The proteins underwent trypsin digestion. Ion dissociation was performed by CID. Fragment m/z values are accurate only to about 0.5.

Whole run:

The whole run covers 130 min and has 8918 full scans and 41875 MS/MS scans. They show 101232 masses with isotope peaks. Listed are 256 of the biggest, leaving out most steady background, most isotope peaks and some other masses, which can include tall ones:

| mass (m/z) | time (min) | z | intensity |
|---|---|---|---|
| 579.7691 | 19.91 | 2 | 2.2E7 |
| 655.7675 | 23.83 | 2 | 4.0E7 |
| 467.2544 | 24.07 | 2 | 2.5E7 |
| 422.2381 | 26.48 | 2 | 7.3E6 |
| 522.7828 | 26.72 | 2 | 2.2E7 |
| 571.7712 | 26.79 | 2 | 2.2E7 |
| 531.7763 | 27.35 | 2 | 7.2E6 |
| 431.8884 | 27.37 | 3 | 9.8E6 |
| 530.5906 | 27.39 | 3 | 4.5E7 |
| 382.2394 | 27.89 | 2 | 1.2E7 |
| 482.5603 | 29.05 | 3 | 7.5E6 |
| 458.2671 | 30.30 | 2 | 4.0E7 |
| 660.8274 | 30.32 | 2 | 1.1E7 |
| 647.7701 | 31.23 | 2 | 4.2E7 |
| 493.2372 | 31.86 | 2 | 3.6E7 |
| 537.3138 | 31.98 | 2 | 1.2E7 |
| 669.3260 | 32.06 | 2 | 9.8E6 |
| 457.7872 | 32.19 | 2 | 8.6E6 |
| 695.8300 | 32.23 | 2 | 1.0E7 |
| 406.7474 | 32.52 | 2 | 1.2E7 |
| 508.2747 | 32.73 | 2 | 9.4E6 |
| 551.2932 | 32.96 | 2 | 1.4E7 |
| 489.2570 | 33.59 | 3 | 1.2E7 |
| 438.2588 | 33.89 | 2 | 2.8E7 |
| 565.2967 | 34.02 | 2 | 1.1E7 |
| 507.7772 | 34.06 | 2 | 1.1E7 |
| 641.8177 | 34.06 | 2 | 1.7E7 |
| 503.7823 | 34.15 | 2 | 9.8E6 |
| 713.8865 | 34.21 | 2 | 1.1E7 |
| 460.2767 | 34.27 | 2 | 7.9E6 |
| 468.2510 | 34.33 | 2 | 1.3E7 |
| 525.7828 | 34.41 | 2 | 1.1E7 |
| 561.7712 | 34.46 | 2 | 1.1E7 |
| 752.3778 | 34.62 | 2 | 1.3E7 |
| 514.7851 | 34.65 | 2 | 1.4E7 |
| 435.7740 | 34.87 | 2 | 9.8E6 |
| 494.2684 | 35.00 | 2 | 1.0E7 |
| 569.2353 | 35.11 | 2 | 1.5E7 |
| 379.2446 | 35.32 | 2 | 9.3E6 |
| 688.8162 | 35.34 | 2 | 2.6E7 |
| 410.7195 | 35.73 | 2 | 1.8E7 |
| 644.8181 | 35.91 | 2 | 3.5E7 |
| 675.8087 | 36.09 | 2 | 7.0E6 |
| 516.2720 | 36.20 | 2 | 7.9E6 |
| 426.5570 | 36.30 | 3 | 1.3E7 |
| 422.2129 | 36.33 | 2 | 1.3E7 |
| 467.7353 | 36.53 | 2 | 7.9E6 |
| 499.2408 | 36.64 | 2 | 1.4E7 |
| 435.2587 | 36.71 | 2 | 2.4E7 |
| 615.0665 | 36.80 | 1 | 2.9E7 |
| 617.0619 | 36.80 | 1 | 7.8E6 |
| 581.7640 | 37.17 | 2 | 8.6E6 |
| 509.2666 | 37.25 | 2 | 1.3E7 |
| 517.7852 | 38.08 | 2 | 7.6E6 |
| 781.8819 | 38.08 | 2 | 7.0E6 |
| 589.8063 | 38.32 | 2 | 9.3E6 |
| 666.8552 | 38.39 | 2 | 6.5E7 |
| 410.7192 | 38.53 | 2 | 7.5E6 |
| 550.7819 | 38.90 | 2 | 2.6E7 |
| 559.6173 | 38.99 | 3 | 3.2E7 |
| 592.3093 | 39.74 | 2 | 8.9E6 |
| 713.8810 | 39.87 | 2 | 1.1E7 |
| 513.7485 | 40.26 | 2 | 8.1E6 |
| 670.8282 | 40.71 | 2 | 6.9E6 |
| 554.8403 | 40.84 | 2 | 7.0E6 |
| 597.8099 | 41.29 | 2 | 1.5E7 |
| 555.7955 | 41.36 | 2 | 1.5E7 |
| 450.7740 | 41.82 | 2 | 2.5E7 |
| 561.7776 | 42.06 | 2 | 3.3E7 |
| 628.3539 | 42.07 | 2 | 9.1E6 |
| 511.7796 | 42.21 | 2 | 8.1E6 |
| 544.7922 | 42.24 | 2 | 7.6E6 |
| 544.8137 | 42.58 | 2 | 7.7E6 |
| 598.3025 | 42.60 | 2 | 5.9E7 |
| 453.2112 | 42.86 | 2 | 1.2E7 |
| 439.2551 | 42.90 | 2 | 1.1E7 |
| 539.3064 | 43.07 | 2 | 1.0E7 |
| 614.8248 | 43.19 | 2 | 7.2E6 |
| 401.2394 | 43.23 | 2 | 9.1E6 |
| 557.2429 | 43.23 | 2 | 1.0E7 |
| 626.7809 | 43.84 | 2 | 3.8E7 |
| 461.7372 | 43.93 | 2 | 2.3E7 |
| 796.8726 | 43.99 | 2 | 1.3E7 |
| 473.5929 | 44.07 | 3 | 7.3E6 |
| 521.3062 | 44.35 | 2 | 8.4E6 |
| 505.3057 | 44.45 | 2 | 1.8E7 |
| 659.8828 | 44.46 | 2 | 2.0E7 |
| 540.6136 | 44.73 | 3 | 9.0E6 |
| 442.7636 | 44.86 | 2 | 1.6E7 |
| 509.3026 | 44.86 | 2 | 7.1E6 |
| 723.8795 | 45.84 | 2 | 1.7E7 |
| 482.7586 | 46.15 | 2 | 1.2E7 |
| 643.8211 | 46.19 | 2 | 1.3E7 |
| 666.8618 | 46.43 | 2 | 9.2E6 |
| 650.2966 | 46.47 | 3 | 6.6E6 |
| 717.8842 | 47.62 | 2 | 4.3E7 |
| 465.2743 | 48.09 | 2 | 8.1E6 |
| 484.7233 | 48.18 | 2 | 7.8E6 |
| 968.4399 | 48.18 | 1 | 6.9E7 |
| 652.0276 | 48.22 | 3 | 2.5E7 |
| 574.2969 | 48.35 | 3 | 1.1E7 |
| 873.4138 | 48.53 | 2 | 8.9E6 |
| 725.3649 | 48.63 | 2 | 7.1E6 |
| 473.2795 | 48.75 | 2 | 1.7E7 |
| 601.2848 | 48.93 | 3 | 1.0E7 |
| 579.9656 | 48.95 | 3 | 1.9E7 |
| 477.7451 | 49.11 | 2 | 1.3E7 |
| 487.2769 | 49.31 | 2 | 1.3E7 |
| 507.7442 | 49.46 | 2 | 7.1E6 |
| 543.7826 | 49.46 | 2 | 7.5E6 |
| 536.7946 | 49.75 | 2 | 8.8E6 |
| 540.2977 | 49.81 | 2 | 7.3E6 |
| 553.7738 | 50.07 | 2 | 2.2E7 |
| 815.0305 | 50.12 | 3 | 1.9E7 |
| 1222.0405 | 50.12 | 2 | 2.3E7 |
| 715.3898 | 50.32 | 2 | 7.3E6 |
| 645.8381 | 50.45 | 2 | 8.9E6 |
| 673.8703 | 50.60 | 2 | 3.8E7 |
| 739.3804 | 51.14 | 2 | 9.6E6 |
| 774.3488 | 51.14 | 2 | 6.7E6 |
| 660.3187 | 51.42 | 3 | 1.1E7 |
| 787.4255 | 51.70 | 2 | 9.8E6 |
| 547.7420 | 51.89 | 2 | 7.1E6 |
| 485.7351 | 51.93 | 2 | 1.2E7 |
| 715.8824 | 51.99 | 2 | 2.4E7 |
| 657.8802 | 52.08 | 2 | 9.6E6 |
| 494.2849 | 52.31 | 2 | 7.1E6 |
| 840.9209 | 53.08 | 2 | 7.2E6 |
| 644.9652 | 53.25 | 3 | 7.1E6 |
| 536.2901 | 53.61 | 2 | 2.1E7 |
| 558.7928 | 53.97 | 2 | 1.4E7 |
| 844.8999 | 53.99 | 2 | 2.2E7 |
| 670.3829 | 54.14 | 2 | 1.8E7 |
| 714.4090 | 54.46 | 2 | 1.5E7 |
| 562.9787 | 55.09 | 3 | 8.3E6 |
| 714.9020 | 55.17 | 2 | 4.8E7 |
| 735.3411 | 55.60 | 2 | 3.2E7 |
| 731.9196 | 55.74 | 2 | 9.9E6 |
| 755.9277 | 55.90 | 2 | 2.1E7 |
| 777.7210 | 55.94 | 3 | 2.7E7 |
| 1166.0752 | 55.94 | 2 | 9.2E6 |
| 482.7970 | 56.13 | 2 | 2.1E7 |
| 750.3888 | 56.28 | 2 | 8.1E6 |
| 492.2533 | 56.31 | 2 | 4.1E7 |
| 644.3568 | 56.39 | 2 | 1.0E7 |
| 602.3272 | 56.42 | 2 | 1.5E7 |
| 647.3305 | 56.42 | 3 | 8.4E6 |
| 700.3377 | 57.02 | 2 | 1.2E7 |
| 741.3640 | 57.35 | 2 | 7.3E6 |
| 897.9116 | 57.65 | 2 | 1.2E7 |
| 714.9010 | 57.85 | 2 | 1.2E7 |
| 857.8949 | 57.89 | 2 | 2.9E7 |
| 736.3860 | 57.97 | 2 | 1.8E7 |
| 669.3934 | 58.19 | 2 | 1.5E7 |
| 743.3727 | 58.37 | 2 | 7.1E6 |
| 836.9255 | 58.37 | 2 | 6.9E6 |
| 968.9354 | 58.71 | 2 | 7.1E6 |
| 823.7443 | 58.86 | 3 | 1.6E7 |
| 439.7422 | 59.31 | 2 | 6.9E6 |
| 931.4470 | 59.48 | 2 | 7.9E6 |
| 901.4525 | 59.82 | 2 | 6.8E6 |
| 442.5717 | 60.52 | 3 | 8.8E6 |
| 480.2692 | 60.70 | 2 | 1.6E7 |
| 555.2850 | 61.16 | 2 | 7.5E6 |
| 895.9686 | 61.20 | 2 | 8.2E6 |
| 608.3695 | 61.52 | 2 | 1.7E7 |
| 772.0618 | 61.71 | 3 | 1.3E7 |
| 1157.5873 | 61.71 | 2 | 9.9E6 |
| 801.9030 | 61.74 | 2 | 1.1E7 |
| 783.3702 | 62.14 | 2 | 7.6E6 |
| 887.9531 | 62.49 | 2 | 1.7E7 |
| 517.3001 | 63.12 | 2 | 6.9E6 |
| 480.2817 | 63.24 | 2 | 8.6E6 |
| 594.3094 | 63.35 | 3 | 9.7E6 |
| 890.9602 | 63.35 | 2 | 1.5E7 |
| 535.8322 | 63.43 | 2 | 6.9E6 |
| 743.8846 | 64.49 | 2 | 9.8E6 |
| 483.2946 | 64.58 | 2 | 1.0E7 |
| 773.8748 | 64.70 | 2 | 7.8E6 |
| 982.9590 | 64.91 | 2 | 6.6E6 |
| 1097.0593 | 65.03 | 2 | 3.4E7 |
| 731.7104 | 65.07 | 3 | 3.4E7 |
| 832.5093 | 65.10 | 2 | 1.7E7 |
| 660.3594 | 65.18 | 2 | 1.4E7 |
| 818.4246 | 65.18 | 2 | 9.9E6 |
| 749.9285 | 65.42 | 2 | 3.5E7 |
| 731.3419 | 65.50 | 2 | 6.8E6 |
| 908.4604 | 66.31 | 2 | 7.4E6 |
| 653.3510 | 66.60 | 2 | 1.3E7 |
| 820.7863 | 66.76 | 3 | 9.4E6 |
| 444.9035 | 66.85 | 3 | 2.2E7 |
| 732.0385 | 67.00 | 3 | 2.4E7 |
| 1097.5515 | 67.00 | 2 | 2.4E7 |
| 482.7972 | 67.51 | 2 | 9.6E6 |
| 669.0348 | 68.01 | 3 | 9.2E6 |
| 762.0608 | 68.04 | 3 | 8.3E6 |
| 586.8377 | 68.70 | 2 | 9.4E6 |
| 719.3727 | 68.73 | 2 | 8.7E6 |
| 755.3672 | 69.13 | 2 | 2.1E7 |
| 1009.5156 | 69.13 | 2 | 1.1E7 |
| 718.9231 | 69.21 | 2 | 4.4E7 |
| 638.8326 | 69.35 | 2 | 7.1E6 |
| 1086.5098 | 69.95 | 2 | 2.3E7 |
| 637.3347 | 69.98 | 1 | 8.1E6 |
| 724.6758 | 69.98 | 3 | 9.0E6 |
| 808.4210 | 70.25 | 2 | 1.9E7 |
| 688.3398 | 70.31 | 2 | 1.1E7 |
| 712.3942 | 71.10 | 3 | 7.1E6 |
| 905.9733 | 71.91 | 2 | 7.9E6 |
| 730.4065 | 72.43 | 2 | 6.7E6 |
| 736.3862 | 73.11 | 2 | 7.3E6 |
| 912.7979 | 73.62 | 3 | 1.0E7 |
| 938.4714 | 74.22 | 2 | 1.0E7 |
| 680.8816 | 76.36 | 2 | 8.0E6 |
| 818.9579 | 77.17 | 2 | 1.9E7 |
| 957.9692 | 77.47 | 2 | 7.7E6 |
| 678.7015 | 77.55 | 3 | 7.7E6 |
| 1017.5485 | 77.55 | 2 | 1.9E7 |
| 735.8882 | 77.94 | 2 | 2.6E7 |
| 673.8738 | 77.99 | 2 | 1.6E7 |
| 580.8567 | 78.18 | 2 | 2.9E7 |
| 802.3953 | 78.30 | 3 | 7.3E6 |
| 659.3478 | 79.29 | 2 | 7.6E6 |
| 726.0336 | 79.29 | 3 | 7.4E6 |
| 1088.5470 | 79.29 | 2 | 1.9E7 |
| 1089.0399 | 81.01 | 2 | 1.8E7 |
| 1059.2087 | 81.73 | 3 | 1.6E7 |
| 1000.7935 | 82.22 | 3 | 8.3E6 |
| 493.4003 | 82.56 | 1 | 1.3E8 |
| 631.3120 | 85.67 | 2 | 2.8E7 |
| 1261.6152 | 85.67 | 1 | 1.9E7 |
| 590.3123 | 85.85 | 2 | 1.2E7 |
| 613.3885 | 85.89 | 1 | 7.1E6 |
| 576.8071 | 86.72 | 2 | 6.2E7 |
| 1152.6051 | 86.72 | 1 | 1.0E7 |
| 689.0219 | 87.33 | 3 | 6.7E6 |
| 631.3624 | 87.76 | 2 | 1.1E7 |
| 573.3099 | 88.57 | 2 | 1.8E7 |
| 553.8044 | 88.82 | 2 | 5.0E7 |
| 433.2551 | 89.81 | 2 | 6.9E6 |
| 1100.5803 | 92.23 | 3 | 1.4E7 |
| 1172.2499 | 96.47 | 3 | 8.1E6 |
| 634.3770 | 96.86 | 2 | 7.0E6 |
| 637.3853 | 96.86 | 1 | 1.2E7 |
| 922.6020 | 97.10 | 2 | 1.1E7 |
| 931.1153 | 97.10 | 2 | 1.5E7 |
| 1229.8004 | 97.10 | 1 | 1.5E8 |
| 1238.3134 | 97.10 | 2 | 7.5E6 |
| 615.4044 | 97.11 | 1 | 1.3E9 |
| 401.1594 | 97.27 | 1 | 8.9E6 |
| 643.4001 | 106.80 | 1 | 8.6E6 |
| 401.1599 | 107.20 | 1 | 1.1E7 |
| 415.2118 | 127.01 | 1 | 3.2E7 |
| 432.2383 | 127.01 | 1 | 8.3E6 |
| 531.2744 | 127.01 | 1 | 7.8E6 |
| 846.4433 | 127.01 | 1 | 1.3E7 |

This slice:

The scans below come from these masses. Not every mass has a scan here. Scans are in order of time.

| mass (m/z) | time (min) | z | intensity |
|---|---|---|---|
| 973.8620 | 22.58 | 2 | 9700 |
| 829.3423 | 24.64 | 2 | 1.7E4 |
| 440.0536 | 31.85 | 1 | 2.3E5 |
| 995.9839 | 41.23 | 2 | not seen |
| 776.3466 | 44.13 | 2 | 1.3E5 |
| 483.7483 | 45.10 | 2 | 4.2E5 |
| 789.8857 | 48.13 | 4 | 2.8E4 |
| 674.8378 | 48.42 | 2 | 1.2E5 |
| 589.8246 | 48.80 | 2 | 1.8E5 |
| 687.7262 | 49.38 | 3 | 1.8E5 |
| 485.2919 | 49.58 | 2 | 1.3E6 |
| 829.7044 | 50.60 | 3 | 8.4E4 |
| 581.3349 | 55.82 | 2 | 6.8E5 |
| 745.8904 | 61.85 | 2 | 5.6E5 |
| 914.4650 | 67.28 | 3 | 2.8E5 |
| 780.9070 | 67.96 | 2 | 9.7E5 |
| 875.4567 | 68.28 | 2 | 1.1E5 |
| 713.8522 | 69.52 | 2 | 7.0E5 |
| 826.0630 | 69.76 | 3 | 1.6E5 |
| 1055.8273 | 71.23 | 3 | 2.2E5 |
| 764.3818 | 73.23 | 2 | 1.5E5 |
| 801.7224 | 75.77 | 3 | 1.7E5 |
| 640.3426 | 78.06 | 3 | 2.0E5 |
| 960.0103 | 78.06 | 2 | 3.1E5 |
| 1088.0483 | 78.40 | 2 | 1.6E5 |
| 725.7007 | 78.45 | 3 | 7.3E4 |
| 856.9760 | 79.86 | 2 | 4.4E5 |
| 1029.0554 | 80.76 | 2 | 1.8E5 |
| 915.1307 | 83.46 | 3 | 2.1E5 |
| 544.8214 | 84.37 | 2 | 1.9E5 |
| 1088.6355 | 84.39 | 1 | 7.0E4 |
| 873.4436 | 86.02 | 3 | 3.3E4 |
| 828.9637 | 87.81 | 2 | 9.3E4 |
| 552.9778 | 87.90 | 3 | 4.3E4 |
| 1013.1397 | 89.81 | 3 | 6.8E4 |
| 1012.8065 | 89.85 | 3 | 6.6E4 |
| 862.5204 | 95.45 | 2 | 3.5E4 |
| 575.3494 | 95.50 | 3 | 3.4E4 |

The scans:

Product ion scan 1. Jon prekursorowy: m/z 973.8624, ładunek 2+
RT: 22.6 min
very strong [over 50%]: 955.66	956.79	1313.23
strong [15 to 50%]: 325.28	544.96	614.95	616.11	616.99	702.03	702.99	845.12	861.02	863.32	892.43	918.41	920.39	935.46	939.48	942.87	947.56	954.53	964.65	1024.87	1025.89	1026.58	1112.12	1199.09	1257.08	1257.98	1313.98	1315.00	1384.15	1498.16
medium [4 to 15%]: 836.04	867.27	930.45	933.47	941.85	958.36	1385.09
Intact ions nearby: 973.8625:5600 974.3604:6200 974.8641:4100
Ion assignments: nothing assigned
Suggested sequence: not identified

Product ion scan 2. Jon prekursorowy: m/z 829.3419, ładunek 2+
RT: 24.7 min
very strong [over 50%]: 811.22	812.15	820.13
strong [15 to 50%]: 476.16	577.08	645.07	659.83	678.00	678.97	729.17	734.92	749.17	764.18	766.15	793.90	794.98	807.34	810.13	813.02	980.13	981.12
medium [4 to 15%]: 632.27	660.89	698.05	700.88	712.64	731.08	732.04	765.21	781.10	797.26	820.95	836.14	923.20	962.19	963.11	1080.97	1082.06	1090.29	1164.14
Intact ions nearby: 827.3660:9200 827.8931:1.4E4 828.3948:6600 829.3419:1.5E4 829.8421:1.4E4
Ion assignments: 820.13 parent-H2O²⁺, 678.00 b5 or y6, 980.13 b9 or y10, 476.16 y4, 577.08 y5, 734.92 b6, 749.17 y7, 1164.14 b11-H2O, 923.20 y9, 962.19 b9-H2O or y10-H2O, 836.14 y8
Suggested sequence: [+42.0106]-M[+15.9949]EETEGSSATTEEAK, probability 99%

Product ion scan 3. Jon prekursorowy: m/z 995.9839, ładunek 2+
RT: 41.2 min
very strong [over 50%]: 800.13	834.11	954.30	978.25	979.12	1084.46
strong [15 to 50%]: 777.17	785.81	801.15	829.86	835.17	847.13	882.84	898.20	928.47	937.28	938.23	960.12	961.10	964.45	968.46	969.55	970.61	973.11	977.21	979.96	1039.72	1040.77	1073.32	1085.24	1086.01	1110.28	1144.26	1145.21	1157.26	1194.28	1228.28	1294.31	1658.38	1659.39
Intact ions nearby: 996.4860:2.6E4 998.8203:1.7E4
Ion assignments: 834.11 b8, 1658.38 b17, 829.86 b17²⁺, 847.13 y8, 937.28 b19²⁺, 1073.32 b11, 835.17 b8 M+1, 1144.26 b12, 1659.39 b17 M+1, 1157.26 y12
Suggested sequence: KLESSSDSPAAASQEAVSQV, probability 90%

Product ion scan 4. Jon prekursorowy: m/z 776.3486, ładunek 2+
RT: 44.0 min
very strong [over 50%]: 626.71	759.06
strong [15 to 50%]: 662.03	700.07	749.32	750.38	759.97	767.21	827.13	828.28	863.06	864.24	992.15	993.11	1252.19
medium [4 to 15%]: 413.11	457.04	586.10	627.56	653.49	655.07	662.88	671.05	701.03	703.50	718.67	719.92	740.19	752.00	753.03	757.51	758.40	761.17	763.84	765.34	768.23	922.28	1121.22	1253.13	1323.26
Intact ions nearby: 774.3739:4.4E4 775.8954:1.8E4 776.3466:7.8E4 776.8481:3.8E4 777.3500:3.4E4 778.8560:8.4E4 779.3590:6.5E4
Ion assignments: 767.21 parent-H2O²⁺, 863.06 y6, 662.03 y10²⁺, 992.15 y7, 864.24 y6 M+1, 700.07 y5, 1121.22 y8, 1323.26 y10, 671.05 b6-H2O, 586.10 y4, 457.04 y3
Suggested sequence: EVTTEEYNEFYK, probability 99%

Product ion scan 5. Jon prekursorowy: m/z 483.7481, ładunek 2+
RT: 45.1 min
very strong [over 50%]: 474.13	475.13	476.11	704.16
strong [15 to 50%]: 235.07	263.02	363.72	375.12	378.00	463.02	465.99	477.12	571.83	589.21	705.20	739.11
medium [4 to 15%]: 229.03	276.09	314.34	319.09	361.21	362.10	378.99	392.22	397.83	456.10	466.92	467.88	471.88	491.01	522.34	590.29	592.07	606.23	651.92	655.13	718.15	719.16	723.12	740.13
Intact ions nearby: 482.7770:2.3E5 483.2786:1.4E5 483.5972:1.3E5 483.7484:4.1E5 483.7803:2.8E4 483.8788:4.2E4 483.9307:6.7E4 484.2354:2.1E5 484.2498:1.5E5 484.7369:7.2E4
Ion assignments: 476.11 y4, 704.16 y6, 378.00 b3, 235.07 a2, 477.12 y4 M+1, 263.02 b2, 589.21 y5, 705.20 y6 M+1, 375.12 y3, 491.01 b4, 276.09 y2, 378.99 b3 M+1, 592.07 b5, 590.29 y5 M+1
Suggested sequence: DFDITVTR, probability 99%

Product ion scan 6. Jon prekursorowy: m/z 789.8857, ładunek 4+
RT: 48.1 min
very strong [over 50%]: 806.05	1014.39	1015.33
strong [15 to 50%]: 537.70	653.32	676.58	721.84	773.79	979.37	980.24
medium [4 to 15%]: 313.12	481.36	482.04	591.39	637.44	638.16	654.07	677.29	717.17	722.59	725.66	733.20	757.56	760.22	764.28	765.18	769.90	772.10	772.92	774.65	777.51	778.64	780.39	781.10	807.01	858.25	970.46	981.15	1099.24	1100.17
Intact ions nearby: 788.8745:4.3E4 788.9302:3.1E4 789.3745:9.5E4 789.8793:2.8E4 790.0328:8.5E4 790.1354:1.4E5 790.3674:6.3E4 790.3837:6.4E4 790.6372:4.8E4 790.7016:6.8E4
Ion assignments: 806.05 y16²⁺, 653.32 y19³⁺, 979.37 y19²⁺, 773.79 b13²⁺ or y22-H2O³⁺, 537.70 y16³⁺, 721.84 y14²⁺, 638.16 y12²⁺, 725.66 y21³⁺, 757.56 y15²⁺, 858.25 b15²⁺, 970.46 y19-H2O²⁺
Suggested sequence: IHVEEVIYSEPSYPAPAPPPPHSEAEGEK, probability 90%

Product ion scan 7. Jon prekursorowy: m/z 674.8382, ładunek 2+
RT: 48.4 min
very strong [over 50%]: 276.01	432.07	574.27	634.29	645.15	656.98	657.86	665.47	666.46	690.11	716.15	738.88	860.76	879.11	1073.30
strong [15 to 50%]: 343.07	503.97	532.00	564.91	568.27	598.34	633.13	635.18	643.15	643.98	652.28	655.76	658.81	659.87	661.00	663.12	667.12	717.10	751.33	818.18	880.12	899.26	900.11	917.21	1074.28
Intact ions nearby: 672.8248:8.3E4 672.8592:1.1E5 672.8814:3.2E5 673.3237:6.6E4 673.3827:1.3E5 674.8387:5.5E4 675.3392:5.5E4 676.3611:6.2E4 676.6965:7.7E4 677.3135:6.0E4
Ion assignments: 665.47 parent-H2O²⁺, 432.07 y3, 276.01 y2, 1073.30 b9, 716.15 y6, 879.11 y7, 645.15 y5, 1074.28 b9 M+1, 917.21 b8, 880.12 y7 M+1, 633.13 b5, 717.10 y6 M+1, 818.18 b7, 899.26 b8-H2O
Suggested sequence: ELNLYANVRPC[+57.0215], probability 99%

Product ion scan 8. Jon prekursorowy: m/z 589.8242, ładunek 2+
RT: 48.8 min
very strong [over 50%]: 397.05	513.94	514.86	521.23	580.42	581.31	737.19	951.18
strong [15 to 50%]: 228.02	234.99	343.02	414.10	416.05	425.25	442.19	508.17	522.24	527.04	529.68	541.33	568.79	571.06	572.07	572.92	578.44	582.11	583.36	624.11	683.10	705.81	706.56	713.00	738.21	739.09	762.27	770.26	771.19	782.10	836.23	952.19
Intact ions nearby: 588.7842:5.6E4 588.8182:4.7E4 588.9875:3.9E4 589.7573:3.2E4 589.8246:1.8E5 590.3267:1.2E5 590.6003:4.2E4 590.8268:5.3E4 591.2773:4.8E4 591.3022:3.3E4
Ion assignments: 737.19 y6, 580.42 parent-H2O²⁺, 951.18 y8, 397.05 y3, 624.11 y5, 738.21 y6 M+1, 442.19 b4, 952.19 y8 M+1, 343.02 b3, 414.10 a4, 228.02 b2, 836.23 y7, 425.25 b4-NH3, 782.10 b7
Suggested sequence: LNDVLNIYSK, probability 99%

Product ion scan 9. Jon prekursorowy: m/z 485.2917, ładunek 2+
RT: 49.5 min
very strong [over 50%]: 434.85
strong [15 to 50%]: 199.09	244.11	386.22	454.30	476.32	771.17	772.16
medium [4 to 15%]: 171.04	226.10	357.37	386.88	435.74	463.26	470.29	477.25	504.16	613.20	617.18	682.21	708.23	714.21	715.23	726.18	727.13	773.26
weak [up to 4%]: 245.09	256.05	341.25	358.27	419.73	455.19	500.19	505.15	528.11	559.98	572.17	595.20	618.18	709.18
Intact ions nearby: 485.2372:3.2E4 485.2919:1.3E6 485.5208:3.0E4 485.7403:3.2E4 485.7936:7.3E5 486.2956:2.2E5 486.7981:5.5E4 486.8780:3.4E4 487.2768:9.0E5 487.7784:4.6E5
Ion assignments: 434.85 y8²⁺, 771.17 y7, 476.32 parent-H2O²⁺, 386.22 y7²⁺, 772.16 y7 M+1, 244.11 y2, 199.09 b2, 714.21 y6, 726.18 b7, 357.37 y3 or y6²⁺, 708.23 b7-H2O, 613.20 b6, 504.16 y4, 727.13 b7 M+1, 715.23 y6 M+1, 226.10 y2-H2O, 617.18 y5, 171.04 a2, 256.05 b3, 709.18 b7-H2O M+1, 595.20 b6-H2O
Suggested sequence: TPGPLFLPK, probability 99%

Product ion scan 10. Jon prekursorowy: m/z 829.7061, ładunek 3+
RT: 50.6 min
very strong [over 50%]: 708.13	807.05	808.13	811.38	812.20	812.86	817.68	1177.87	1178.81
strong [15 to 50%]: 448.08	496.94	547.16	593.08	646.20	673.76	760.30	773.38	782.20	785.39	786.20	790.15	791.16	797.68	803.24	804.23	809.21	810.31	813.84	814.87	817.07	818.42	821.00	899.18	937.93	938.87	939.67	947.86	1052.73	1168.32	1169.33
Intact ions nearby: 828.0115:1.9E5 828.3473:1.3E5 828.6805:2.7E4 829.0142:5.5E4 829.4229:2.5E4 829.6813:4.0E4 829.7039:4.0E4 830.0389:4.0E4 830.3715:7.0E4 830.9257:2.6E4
Ion assignments: nothing assigned
Suggested sequence: not identified

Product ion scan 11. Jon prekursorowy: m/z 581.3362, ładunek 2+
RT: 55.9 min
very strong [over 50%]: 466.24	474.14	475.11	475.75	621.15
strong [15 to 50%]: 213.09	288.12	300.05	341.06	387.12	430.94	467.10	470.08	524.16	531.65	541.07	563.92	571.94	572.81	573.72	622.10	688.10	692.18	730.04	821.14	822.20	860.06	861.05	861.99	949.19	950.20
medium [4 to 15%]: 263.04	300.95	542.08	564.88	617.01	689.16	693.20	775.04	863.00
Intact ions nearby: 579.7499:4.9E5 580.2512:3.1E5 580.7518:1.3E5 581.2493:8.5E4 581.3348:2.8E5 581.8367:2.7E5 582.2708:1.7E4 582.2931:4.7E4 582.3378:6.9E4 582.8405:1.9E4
Ion assignments: 475.11 y8²⁺, 621.15 y5, 474.14 y4, 821.14 y7, 949.19 y8, 692.18 y6, 541.07 b5, 688.10 b6, 288.12 y2, 822.20 y7 M+1, 622.10 y5 M+1, 571.94 parent-H2O²⁺, 950.20 y8 M+1, 387.12 y3, 470.08 b4, 524.16 b5-NH3, 341.06 b3, 531.65 y9²⁺, 213.09 b2, 775.04 b7, 693.20 y6 M+1, 542.08 b5 M+1, 689.16 b6 M+1
Suggested sequence: VLQEAFSVLR, probability 99%

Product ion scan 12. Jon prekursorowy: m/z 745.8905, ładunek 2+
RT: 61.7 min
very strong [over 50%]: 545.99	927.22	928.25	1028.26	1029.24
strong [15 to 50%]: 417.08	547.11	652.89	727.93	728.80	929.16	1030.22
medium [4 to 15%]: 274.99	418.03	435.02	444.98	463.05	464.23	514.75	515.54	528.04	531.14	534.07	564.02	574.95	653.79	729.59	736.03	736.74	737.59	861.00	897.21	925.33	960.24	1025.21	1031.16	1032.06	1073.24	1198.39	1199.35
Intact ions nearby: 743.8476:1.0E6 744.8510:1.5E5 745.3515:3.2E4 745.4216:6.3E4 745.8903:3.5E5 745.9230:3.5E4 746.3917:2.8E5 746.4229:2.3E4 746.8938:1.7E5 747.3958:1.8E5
Ion assignments: 927.22 y9, 1028.26 y10, 545.99 b5-H2O, 1029.24 y10 M+1, 928.25 y9 M+1, 547.11 b5-H2O M+1, 444.98 b4-H2O, 463.05 b4, 564.02 b5, 418.03 y4, 435.02 a4, 960.24 b9, 531.14 y5, 736.74 parent-H2O²⁺, 274.99 b2-H2O, 514.75 y10²⁺, 1198.39 y12, 1073.24 b10
Suggested sequence: EYGITPEAVIEAAK, probability 90%

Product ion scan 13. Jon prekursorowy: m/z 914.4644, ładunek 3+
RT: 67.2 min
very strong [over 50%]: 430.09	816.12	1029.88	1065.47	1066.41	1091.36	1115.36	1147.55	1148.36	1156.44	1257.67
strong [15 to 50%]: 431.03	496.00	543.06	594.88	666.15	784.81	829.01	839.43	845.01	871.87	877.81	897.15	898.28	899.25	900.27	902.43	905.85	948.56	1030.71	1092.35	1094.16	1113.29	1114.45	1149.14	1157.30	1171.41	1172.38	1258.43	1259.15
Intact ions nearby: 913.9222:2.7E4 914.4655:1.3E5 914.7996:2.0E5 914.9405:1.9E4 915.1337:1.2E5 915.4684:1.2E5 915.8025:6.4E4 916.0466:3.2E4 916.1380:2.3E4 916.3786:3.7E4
Ion assignments: 430.09 y4, 1065.47 y20²⁺, 1257.67 y24²⁺, 816.12 y15²⁺, 1156.44 b22²⁺, 1115.36 y21²⁺, 1029.88 y19²⁺, 948.56 y18²⁺, 543.06 y5, 431.03 y4 M+1, 1171.41 y22²⁺, 905.85 b18-H2O²⁺, 1113.29 y10, 871.87 y25³⁺
Suggested sequence: QVGDLVAYAGHPLGSYAEEQILPADK, probability 90%

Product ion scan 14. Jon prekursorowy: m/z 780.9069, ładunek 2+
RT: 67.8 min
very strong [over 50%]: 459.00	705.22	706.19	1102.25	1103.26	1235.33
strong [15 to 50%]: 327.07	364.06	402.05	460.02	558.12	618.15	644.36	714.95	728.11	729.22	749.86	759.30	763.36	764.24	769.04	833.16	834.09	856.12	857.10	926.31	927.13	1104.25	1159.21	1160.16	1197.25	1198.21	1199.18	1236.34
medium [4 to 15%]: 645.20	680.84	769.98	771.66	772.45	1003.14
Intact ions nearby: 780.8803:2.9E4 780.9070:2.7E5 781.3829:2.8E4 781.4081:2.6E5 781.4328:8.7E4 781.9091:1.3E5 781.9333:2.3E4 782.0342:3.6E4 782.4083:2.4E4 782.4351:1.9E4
Ion assignments: 1102.25 b10, 459.00 y5, 705.22 y7, 1103.26 b10 M+1, 856.12 b8, 1197.25 y12, 728.11 b7, 833.16 y8, 1198.21 y12 M+1, 460.02 y5 M+1, 402.05 y4, 364.06 b3, 558.12 y6, 834.09 y8 M+1, 1159.21 b11, 1003.14 b9, 771.66 parent-H2O²⁺
Suggested sequence: YISPGPIQFVGPTAN, probability 90%

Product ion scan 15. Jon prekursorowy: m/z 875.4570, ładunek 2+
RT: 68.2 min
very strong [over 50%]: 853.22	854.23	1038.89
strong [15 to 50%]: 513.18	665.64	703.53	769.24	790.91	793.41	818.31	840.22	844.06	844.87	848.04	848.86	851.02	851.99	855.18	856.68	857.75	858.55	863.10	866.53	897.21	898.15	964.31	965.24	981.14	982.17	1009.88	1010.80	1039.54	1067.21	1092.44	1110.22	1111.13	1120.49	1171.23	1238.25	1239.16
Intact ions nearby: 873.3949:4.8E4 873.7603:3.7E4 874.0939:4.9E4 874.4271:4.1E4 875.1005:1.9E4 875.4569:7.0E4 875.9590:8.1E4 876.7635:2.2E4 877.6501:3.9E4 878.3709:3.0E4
Ion assignments: 853.22 y7, 769.24 b7, 1238.25 y10, 981.14 y8, 1239.16 y10 M+1, 897.21 b8, 1110.22 y9, 866.53 parent-H2O²⁺, 982.17 y8 M+1
Suggested sequence: LGLEVQEQPFFDTVK, probability 90%

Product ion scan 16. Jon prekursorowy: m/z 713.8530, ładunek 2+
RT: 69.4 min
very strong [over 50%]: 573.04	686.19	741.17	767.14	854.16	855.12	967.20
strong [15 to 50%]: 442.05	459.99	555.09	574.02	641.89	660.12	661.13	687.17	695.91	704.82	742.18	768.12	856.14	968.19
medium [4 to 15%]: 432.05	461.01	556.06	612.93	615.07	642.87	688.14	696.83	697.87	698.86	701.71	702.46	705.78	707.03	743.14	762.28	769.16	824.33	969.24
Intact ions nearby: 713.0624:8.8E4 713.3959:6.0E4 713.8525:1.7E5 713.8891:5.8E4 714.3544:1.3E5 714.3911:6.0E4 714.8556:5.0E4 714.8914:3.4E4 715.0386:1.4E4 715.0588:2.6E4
Ion assignments: 854.16 y7, 967.20 y8, 767.14 y6, 855.12 y7 M+1, 573.04 b6, 968.19 y8 M+1, 768.12 y6 M+1, 660.12 b7, 704.82 parent-H2O²⁺, 459.99 b5, 555.09 b6-H2O, 574.02 b6 M+1, 442.05 b5-H2O, 661.13 b7 M+1, 432.05 a5
Suggested sequence: DSSGILSPFNFSR, probability 85%

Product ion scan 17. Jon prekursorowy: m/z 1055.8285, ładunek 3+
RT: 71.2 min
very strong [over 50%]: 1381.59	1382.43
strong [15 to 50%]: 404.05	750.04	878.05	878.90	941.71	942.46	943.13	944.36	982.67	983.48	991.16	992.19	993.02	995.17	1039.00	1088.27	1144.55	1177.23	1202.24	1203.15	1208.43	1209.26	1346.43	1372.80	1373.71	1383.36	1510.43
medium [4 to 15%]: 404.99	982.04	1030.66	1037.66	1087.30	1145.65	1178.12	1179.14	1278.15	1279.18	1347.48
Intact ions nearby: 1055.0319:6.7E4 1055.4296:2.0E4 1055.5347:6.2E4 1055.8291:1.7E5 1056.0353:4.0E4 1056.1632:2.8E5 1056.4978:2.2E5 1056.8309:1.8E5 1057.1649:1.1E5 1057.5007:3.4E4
Ion assignments: 1381.59 b25²⁺, 1144.55 b21²⁺, 991.16 y8, 404.05 y3, 995.17 b19²⁺, 982.67 y17²⁺, 750.04 y6, 992.19 y8 M+1, 878.05 y7, 1346.43 b24²⁺, 1177.23 y9, 1510.43 b27²⁺, 1202.24 b11, 1208.43 b22²⁺, 1178.12 y9 M+1, 1278.15 y10, 1279.18 y10 M+1, 1087.30 b10
Suggested sequence: VGNPAKPYFLDPDTGSDLTWLQC[+57.0215]DAPC[+57.0215]K, probability 90%

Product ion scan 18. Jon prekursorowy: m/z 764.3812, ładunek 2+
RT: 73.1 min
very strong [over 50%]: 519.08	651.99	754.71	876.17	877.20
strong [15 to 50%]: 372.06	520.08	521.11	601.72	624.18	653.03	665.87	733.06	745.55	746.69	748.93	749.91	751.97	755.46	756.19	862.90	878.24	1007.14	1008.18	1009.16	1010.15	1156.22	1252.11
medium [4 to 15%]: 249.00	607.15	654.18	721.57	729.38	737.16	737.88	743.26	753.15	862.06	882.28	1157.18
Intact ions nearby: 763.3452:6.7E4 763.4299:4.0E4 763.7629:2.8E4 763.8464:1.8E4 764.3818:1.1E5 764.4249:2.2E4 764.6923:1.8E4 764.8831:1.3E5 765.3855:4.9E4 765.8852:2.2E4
Ion assignments: 876.17 y7, 519.08 y4, 651.99 b5, 1009.16 b8, 372.06 y3, 755.46 parent-H2O²⁺, 1156.22 b9, 1010.15 b8 M+1, 521.11 b4, 520.08 y4 M+1, 748.93 b6, 653.03 b5 M+1, 1007.14 y8, 665.87 y5, 862.06 b7, 1157.18 b9 M+1, 249.00 a2
Suggested sequence: LYDEMPLFFPQK, probability 99%

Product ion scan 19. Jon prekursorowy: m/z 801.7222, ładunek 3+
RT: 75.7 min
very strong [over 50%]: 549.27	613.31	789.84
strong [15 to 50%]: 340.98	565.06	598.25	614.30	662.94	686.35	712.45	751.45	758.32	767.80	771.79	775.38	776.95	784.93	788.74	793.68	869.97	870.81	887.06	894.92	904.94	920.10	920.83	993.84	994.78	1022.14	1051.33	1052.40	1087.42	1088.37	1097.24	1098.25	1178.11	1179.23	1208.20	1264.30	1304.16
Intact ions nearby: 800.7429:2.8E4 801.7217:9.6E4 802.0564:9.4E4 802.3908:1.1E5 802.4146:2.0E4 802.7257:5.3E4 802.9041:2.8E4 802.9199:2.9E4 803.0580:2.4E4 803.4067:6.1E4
Ion assignments: 613.31 y10²⁺, 549.27 y9²⁺, 869.97 y14²⁺, 993.84 y16²⁺, 920.83 y15²⁺, 1178.11 b10, 1097.24 y9, 776.95 y13²⁺, 1098.25 y9 M+1, 758.32 y6, 1087.42 y18²⁺, 767.80 y13-H2O²⁺, 1179.23 b10 M+1, 1051.33 y17²⁺, 662.94 y11²⁺ or y16³⁺, 887.06 y7, 712.45 y12²⁺
Suggested sequence: DDADFTWEVVKPLEWEKPQA, probability 99%

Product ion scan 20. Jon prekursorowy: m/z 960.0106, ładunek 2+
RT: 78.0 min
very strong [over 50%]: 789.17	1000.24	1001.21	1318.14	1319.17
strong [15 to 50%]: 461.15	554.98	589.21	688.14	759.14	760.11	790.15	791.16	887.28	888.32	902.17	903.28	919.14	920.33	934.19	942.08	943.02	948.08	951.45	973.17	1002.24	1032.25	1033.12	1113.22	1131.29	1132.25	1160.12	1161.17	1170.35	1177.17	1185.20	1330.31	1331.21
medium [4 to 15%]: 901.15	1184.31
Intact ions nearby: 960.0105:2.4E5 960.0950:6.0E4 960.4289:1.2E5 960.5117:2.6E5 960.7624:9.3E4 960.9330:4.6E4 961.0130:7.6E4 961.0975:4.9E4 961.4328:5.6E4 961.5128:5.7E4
Ion assignments: 1000.24 y10, 759.14 y8, 887.28 y9, 919.14 b8, 461.15 y5, 589.21 y6, 688.14 y7, 1032.25 b9, 760.11 y8 M+1, 1113.22 y11, 1330.31 b12, 1160.12 b10, 1331.21 b12 M+1, 1033.12 b9 M+1, 1170.35 y12, 901.15 b8-H2O
Suggested sequence: IYDLDEGILQAVQGSGIK, probability 99%

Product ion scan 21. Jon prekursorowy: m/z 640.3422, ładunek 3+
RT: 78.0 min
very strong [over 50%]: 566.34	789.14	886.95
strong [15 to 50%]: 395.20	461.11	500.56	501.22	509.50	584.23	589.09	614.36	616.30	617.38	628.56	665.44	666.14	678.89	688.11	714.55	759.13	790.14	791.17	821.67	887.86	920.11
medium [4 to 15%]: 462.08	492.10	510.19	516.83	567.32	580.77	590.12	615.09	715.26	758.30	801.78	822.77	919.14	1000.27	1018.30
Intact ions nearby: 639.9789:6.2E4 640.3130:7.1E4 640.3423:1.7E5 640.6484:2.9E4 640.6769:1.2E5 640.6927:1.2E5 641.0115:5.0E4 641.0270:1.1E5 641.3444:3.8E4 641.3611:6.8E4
The same neutral mass as scan 20, at another charge and at about the same time. Shared peaks include scan 20's b8, y5, y6, y7, y8 and y10.
Ion assignments: 886.95 b17²⁺, 616.30 b11²⁺, 500.56 y10²⁺, 461.11 y5, 666.14 b12²⁺, 688.11 y7, 589.09 y6, 759.13 y8, 801.78 b15²⁺, 1000.27 y10, 919.14 b8, 580.77 b10²⁺, 516.83 b9²⁺, 590.12 y6 M+1, 758.30 b14²⁺
Suggested sequence: IYDLDEGILQAVQGSGIK, probability 90%

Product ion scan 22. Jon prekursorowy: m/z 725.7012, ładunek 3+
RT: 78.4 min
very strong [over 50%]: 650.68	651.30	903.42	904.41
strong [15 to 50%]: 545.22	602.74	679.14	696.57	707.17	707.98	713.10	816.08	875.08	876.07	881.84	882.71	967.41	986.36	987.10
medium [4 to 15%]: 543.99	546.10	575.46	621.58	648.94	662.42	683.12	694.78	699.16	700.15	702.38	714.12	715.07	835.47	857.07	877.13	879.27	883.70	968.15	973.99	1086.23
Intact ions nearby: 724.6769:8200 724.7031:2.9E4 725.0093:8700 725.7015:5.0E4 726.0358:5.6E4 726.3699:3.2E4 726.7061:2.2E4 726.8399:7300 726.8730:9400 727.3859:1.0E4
Ion assignments: 651.30 y13²⁺, 648.94 b15²⁺
Suggested sequence: GLGGSGDPAYPGGPLFNPLGFGK, probability 90%

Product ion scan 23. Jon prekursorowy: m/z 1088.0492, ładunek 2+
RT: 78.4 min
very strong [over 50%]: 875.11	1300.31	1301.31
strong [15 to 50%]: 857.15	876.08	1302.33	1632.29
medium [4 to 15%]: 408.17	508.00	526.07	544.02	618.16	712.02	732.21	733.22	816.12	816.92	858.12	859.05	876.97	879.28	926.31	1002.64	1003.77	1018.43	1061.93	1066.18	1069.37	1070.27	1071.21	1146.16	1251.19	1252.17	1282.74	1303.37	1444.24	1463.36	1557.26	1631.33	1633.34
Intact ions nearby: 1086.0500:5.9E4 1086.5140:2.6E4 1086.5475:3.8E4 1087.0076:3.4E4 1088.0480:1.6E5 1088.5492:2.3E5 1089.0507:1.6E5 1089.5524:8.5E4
Ion assignments: 1300.31 y13, 875.11 b10, 876.08 b10 M+1, 857.15 b10-H2O, 858.12 b10-H2O M+1, 816.92 y16²⁺, 618.16 y6, 732.21 y7, 544.02 b7, 526.07 b7-H2O, 712.02 b9, 408.17 y4, 879.28 y8, 1069.37 b13-NH3
Suggested sequence: GLGGSGDPAYPGGPLFNPLGFGK, probability 90%

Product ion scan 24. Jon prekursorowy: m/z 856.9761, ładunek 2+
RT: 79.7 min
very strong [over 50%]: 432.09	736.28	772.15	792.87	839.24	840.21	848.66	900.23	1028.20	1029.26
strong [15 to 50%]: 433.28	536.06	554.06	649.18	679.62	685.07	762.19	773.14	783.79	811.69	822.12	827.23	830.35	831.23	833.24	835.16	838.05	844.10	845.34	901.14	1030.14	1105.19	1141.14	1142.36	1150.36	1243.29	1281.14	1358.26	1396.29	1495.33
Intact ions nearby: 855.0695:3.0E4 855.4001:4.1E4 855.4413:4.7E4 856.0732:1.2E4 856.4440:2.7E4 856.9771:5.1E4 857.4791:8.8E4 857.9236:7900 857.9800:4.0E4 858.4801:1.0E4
Ion assignments: nothing assigned
Suggested sequence: no peptide assigned

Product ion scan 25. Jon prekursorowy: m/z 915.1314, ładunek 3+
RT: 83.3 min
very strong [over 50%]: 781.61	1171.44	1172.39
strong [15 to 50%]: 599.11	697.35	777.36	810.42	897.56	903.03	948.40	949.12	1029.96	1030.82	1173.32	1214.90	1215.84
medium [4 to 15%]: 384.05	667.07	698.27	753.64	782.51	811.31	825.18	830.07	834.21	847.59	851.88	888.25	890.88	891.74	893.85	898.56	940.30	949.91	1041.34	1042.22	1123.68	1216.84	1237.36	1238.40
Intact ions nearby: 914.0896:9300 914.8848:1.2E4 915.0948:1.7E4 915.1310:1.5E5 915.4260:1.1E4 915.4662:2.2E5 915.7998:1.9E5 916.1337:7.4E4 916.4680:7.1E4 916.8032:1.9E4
Ion assignments: 1171.44 y19²⁺, 781.61 y19³⁺, 1029.96 y17²⁺, 948.40 y16²⁺, 697.35 y12²⁺, 777.36 y13²⁺, 890.88 y15²⁺, 834.21 y14²⁺, 384.05 b4-H2O, 825.18 y14-H2O²⁺, 851.88 b14²⁺, 753.64 b12²⁺
Suggested sequence: EGQSPWYDNLC[+57.0215]RPVTDLIPLIEK, probability 99%

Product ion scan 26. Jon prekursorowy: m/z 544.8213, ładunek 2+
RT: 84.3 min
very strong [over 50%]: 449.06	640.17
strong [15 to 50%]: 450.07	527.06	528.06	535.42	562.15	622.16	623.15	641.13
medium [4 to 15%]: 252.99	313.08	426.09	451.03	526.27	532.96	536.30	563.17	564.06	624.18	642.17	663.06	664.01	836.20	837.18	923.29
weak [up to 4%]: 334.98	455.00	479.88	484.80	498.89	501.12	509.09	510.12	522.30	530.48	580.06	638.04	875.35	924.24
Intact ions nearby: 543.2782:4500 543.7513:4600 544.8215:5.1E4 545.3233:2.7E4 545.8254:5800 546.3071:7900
Ion assignments: 449.06 y4, 640.17 b6, 527.06 b5, 562.15 y5, 622.16 b6-H2O, 641.13 b6 M+1, 450.07 y4 M+1, 528.06 b5 M+1, 535.42 parent-H2O²⁺, 563.17 y5 M+1, 836.20 b8, 663.06 y6, 252.99 y2, 426.09 b4, 923.29 b9, 837.18 b8 M+1, 313.08 b3, 664.01 y6 M+1, 510.12 b5-NH3, 509.09 b5-H2O, 875.35 y8, 924.24 b9 M+1
Suggested sequence: NVVLTIPVSF, probability 99%

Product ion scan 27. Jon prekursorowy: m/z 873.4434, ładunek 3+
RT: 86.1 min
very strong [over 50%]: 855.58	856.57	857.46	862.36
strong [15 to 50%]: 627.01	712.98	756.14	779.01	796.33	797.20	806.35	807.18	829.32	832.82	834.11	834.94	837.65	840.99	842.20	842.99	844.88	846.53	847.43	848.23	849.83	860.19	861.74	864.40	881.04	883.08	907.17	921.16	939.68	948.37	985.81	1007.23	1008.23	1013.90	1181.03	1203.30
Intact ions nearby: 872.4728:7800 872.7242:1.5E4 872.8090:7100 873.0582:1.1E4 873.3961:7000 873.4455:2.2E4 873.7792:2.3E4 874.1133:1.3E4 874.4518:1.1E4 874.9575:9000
Ion assignments: 797.20 y15²⁺, 939.68 b8, 627.01 y12²⁺ or b11²⁺, 921.16 b16²⁺, 1181.03 y22²⁺, 806.35 b14²⁺, 1013.90 b18²⁺
Suggested sequence: KEWPDLIGSLLNNMTQADSSASLK, probability 90%

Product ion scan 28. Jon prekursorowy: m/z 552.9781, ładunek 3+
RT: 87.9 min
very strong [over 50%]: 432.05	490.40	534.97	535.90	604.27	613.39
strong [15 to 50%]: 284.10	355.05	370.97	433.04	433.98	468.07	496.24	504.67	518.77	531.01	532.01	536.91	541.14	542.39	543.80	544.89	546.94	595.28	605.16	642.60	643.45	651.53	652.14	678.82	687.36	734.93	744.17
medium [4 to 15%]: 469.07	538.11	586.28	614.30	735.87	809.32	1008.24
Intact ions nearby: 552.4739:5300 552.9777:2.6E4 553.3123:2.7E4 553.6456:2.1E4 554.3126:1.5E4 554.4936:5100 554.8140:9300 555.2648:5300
Ion assignments: 613.39 b12²⁺, 432.05 y4, 604.27 b12-H2O²⁺, 595.28 y11²⁺, 468.07 b5, 687.36 y13²⁺, 744.17 y14²⁺, 652.14 y12²⁺, 355.05 b4, 531.01 y5, 546.94 parent-H2O³⁺, 433.04 y4 M+1, 284.10 b3, 809.32 b8, 469.07 b5 M+1, 586.28 y11-H2O²⁺
Suggested sequence: GLIAIDLLTDTVDAAR, probability 99%

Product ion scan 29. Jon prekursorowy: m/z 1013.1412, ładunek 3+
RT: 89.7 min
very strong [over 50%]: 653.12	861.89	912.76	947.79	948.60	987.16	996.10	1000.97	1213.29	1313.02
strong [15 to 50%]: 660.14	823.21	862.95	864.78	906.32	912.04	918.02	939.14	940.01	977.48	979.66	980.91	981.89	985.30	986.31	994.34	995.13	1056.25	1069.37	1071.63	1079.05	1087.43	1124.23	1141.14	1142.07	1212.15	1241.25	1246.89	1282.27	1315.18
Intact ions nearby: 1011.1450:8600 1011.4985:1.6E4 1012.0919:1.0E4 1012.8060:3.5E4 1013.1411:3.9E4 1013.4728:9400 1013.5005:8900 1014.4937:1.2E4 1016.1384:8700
Ion assignments: 861.89 y15²⁺, 912.76 y16²⁺, 947.79 y17²⁺, 653.12 y5, 823.21 y7, 1141.14 b10, 1142.07 b10 M+1, 1212.15 b11, 1124.23 y9
Suggested sequence: FAGQC[+57.0215]ESFTIATPDLSADWDGIYETLK picked at isotope +2, probability 60%

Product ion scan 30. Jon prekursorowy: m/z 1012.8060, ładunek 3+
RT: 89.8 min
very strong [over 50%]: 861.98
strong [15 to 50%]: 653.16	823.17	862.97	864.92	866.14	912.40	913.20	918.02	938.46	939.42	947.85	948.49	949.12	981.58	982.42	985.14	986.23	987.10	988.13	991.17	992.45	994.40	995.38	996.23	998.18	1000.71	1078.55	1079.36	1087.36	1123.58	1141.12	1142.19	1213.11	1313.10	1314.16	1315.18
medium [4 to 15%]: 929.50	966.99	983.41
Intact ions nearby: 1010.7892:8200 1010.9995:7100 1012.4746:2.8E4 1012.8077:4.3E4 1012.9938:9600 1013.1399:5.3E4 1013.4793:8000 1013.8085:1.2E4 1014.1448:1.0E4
Ion assignments: 861.98 y15²⁺, 947.85 y17²⁺, 995.38 y18-H2O²⁺, 912.40 y16²⁺, 1313.10 b12, 1314.16 b12 M+1, 1141.12 b10, 823.17 y7, 653.16 y5, 1142.19 b10 M+1
Suggested sequence: FAGQC[+57.0215]ESFTIATPDLSADWDGIYETLK picked at isotope +1, probability 60%

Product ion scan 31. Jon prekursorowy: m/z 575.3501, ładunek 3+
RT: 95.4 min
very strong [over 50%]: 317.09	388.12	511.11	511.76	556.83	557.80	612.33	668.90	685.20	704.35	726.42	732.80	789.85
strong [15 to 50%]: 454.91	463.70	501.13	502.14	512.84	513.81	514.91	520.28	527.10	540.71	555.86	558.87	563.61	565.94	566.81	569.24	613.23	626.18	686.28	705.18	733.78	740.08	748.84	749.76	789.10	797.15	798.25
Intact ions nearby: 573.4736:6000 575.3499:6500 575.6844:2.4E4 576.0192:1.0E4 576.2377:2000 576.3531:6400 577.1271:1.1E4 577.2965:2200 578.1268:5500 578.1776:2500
Ion assignments: 668.90 b13²⁺, 685.20 y7, 704.35 b14²⁺, 388.12 y4, 732.80 b15²⁺, 612.33 b12²⁺, 789.85 b16²⁺, 317.09 y3, 501.13 y5, 686.28 y7 M+1, 748.84 y15²⁺, 569.24 parent-H2O³⁺, 520.28 b10²⁺, 463.70 b9²⁺, 798.25 y8, 527.10 b5, 626.18 b6, 502.14 y5 M+1
Suggested sequence: LNEGIVQATLLALAGLK, probability 50% or LNEGLVQATLLALAGLK, probability 50%

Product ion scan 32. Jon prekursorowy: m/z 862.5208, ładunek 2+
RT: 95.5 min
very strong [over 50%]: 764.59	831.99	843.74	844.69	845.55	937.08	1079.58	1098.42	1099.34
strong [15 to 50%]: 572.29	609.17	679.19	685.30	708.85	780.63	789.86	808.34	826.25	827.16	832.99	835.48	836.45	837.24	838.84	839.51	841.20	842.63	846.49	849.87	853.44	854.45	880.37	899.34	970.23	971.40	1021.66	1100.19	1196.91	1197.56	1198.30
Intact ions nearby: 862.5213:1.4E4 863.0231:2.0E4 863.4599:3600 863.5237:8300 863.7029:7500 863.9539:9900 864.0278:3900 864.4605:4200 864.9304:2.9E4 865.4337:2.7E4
Ion assignments: 1098.42 y11, 1099.34 y11 M+1, 970.23 y10, 685.30 y7, 572.29 y6, 609.17 b6-NH3, 899.34 y9, 1197.56 y12, 808.34 b8-NH3, 853.44 parent-H2O²⁺
Suggested sequence: LNEGIVQATLLALAGLK, probability 45% or LNEGLVQATLLALAGLK, probability 45%

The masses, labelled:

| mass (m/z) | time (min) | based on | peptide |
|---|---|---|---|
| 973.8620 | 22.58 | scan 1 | unknown |
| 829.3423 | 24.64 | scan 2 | [+42.0106]-M[+15.9949]EETEGSSATTEEAK |
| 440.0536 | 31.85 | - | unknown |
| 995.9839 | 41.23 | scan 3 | KLESSSDSPAAASQEAVSQV |
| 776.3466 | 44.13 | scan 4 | EVTTEEYNEFYK |
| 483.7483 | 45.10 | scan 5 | DFDITVTR |
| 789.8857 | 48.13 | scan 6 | IHVEEVIYSEPSYPAPAPPPPHSEAEGEK |
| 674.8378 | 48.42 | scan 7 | ELNLYANVRPC[+57.0215] |
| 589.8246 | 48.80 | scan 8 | LNDVLNIYSK |
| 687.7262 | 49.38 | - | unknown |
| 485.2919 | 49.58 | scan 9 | TPGPLFLPK |
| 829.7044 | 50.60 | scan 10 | unknown |
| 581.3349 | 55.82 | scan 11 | VLQEAFSVLR |
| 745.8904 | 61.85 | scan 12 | EYGITPEAVIEAAK |
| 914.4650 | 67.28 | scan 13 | QVGDLVAYAGHPLGSYAEEQILPADK |
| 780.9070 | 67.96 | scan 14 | YISPGPIQFVGPTAN |
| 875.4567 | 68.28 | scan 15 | LGLEVQEQPFFDTVK |
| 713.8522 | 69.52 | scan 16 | DSSGILSPFNFSR |
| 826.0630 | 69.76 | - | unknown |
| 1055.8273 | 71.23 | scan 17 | VGNPAKPYFLDPDTGSDLTWLQC[+57.0215]DAPC[+57.0215]K |
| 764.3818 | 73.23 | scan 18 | LYDEMPLFFPQK |
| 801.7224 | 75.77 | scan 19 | DDADFTWEVVKPLEWEKPQA |
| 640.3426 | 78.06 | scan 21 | IYDLDEGILQAVQGSGIK |
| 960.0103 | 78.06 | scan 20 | IYDLDEGILQAVQGSGIK |
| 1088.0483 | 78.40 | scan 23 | GLGGSGDPAYPGGPLFNPLGFGK |
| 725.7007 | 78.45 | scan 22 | GLGGSGDPAYPGGPLFNPLGFGK |
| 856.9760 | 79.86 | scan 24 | unknown |
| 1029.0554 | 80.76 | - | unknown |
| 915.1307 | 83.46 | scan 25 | EGQSPWYDNLC[+57.0215]RPVTDLIPLIEK |
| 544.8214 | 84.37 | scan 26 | NVVLTIPVSF |
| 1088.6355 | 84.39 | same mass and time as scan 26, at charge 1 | NVVLTIPVSF |
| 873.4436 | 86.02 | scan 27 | KEWPDLIGSLLNNMTQADSSASLK |
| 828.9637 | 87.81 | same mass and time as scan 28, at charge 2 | GLIAIDLLTDTVDAAR |
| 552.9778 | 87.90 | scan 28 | GLIAIDLLTDTVDAAR |
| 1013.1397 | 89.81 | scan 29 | FAGQC[+57.0215]ESFTIATPDLSADWDGIYETLK picked at isotope +2 (uncertain) |
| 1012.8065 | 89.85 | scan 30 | FAGQC[+57.0215]ESFTIATPDLSADWDGIYETLK picked at isotope +1 (uncertain) |
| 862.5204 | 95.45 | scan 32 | LNEGIVQATLLALAGLK (I or L uncertain) |
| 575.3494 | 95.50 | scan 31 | LNEGIVQATLLALAGLK (I or L uncertain) |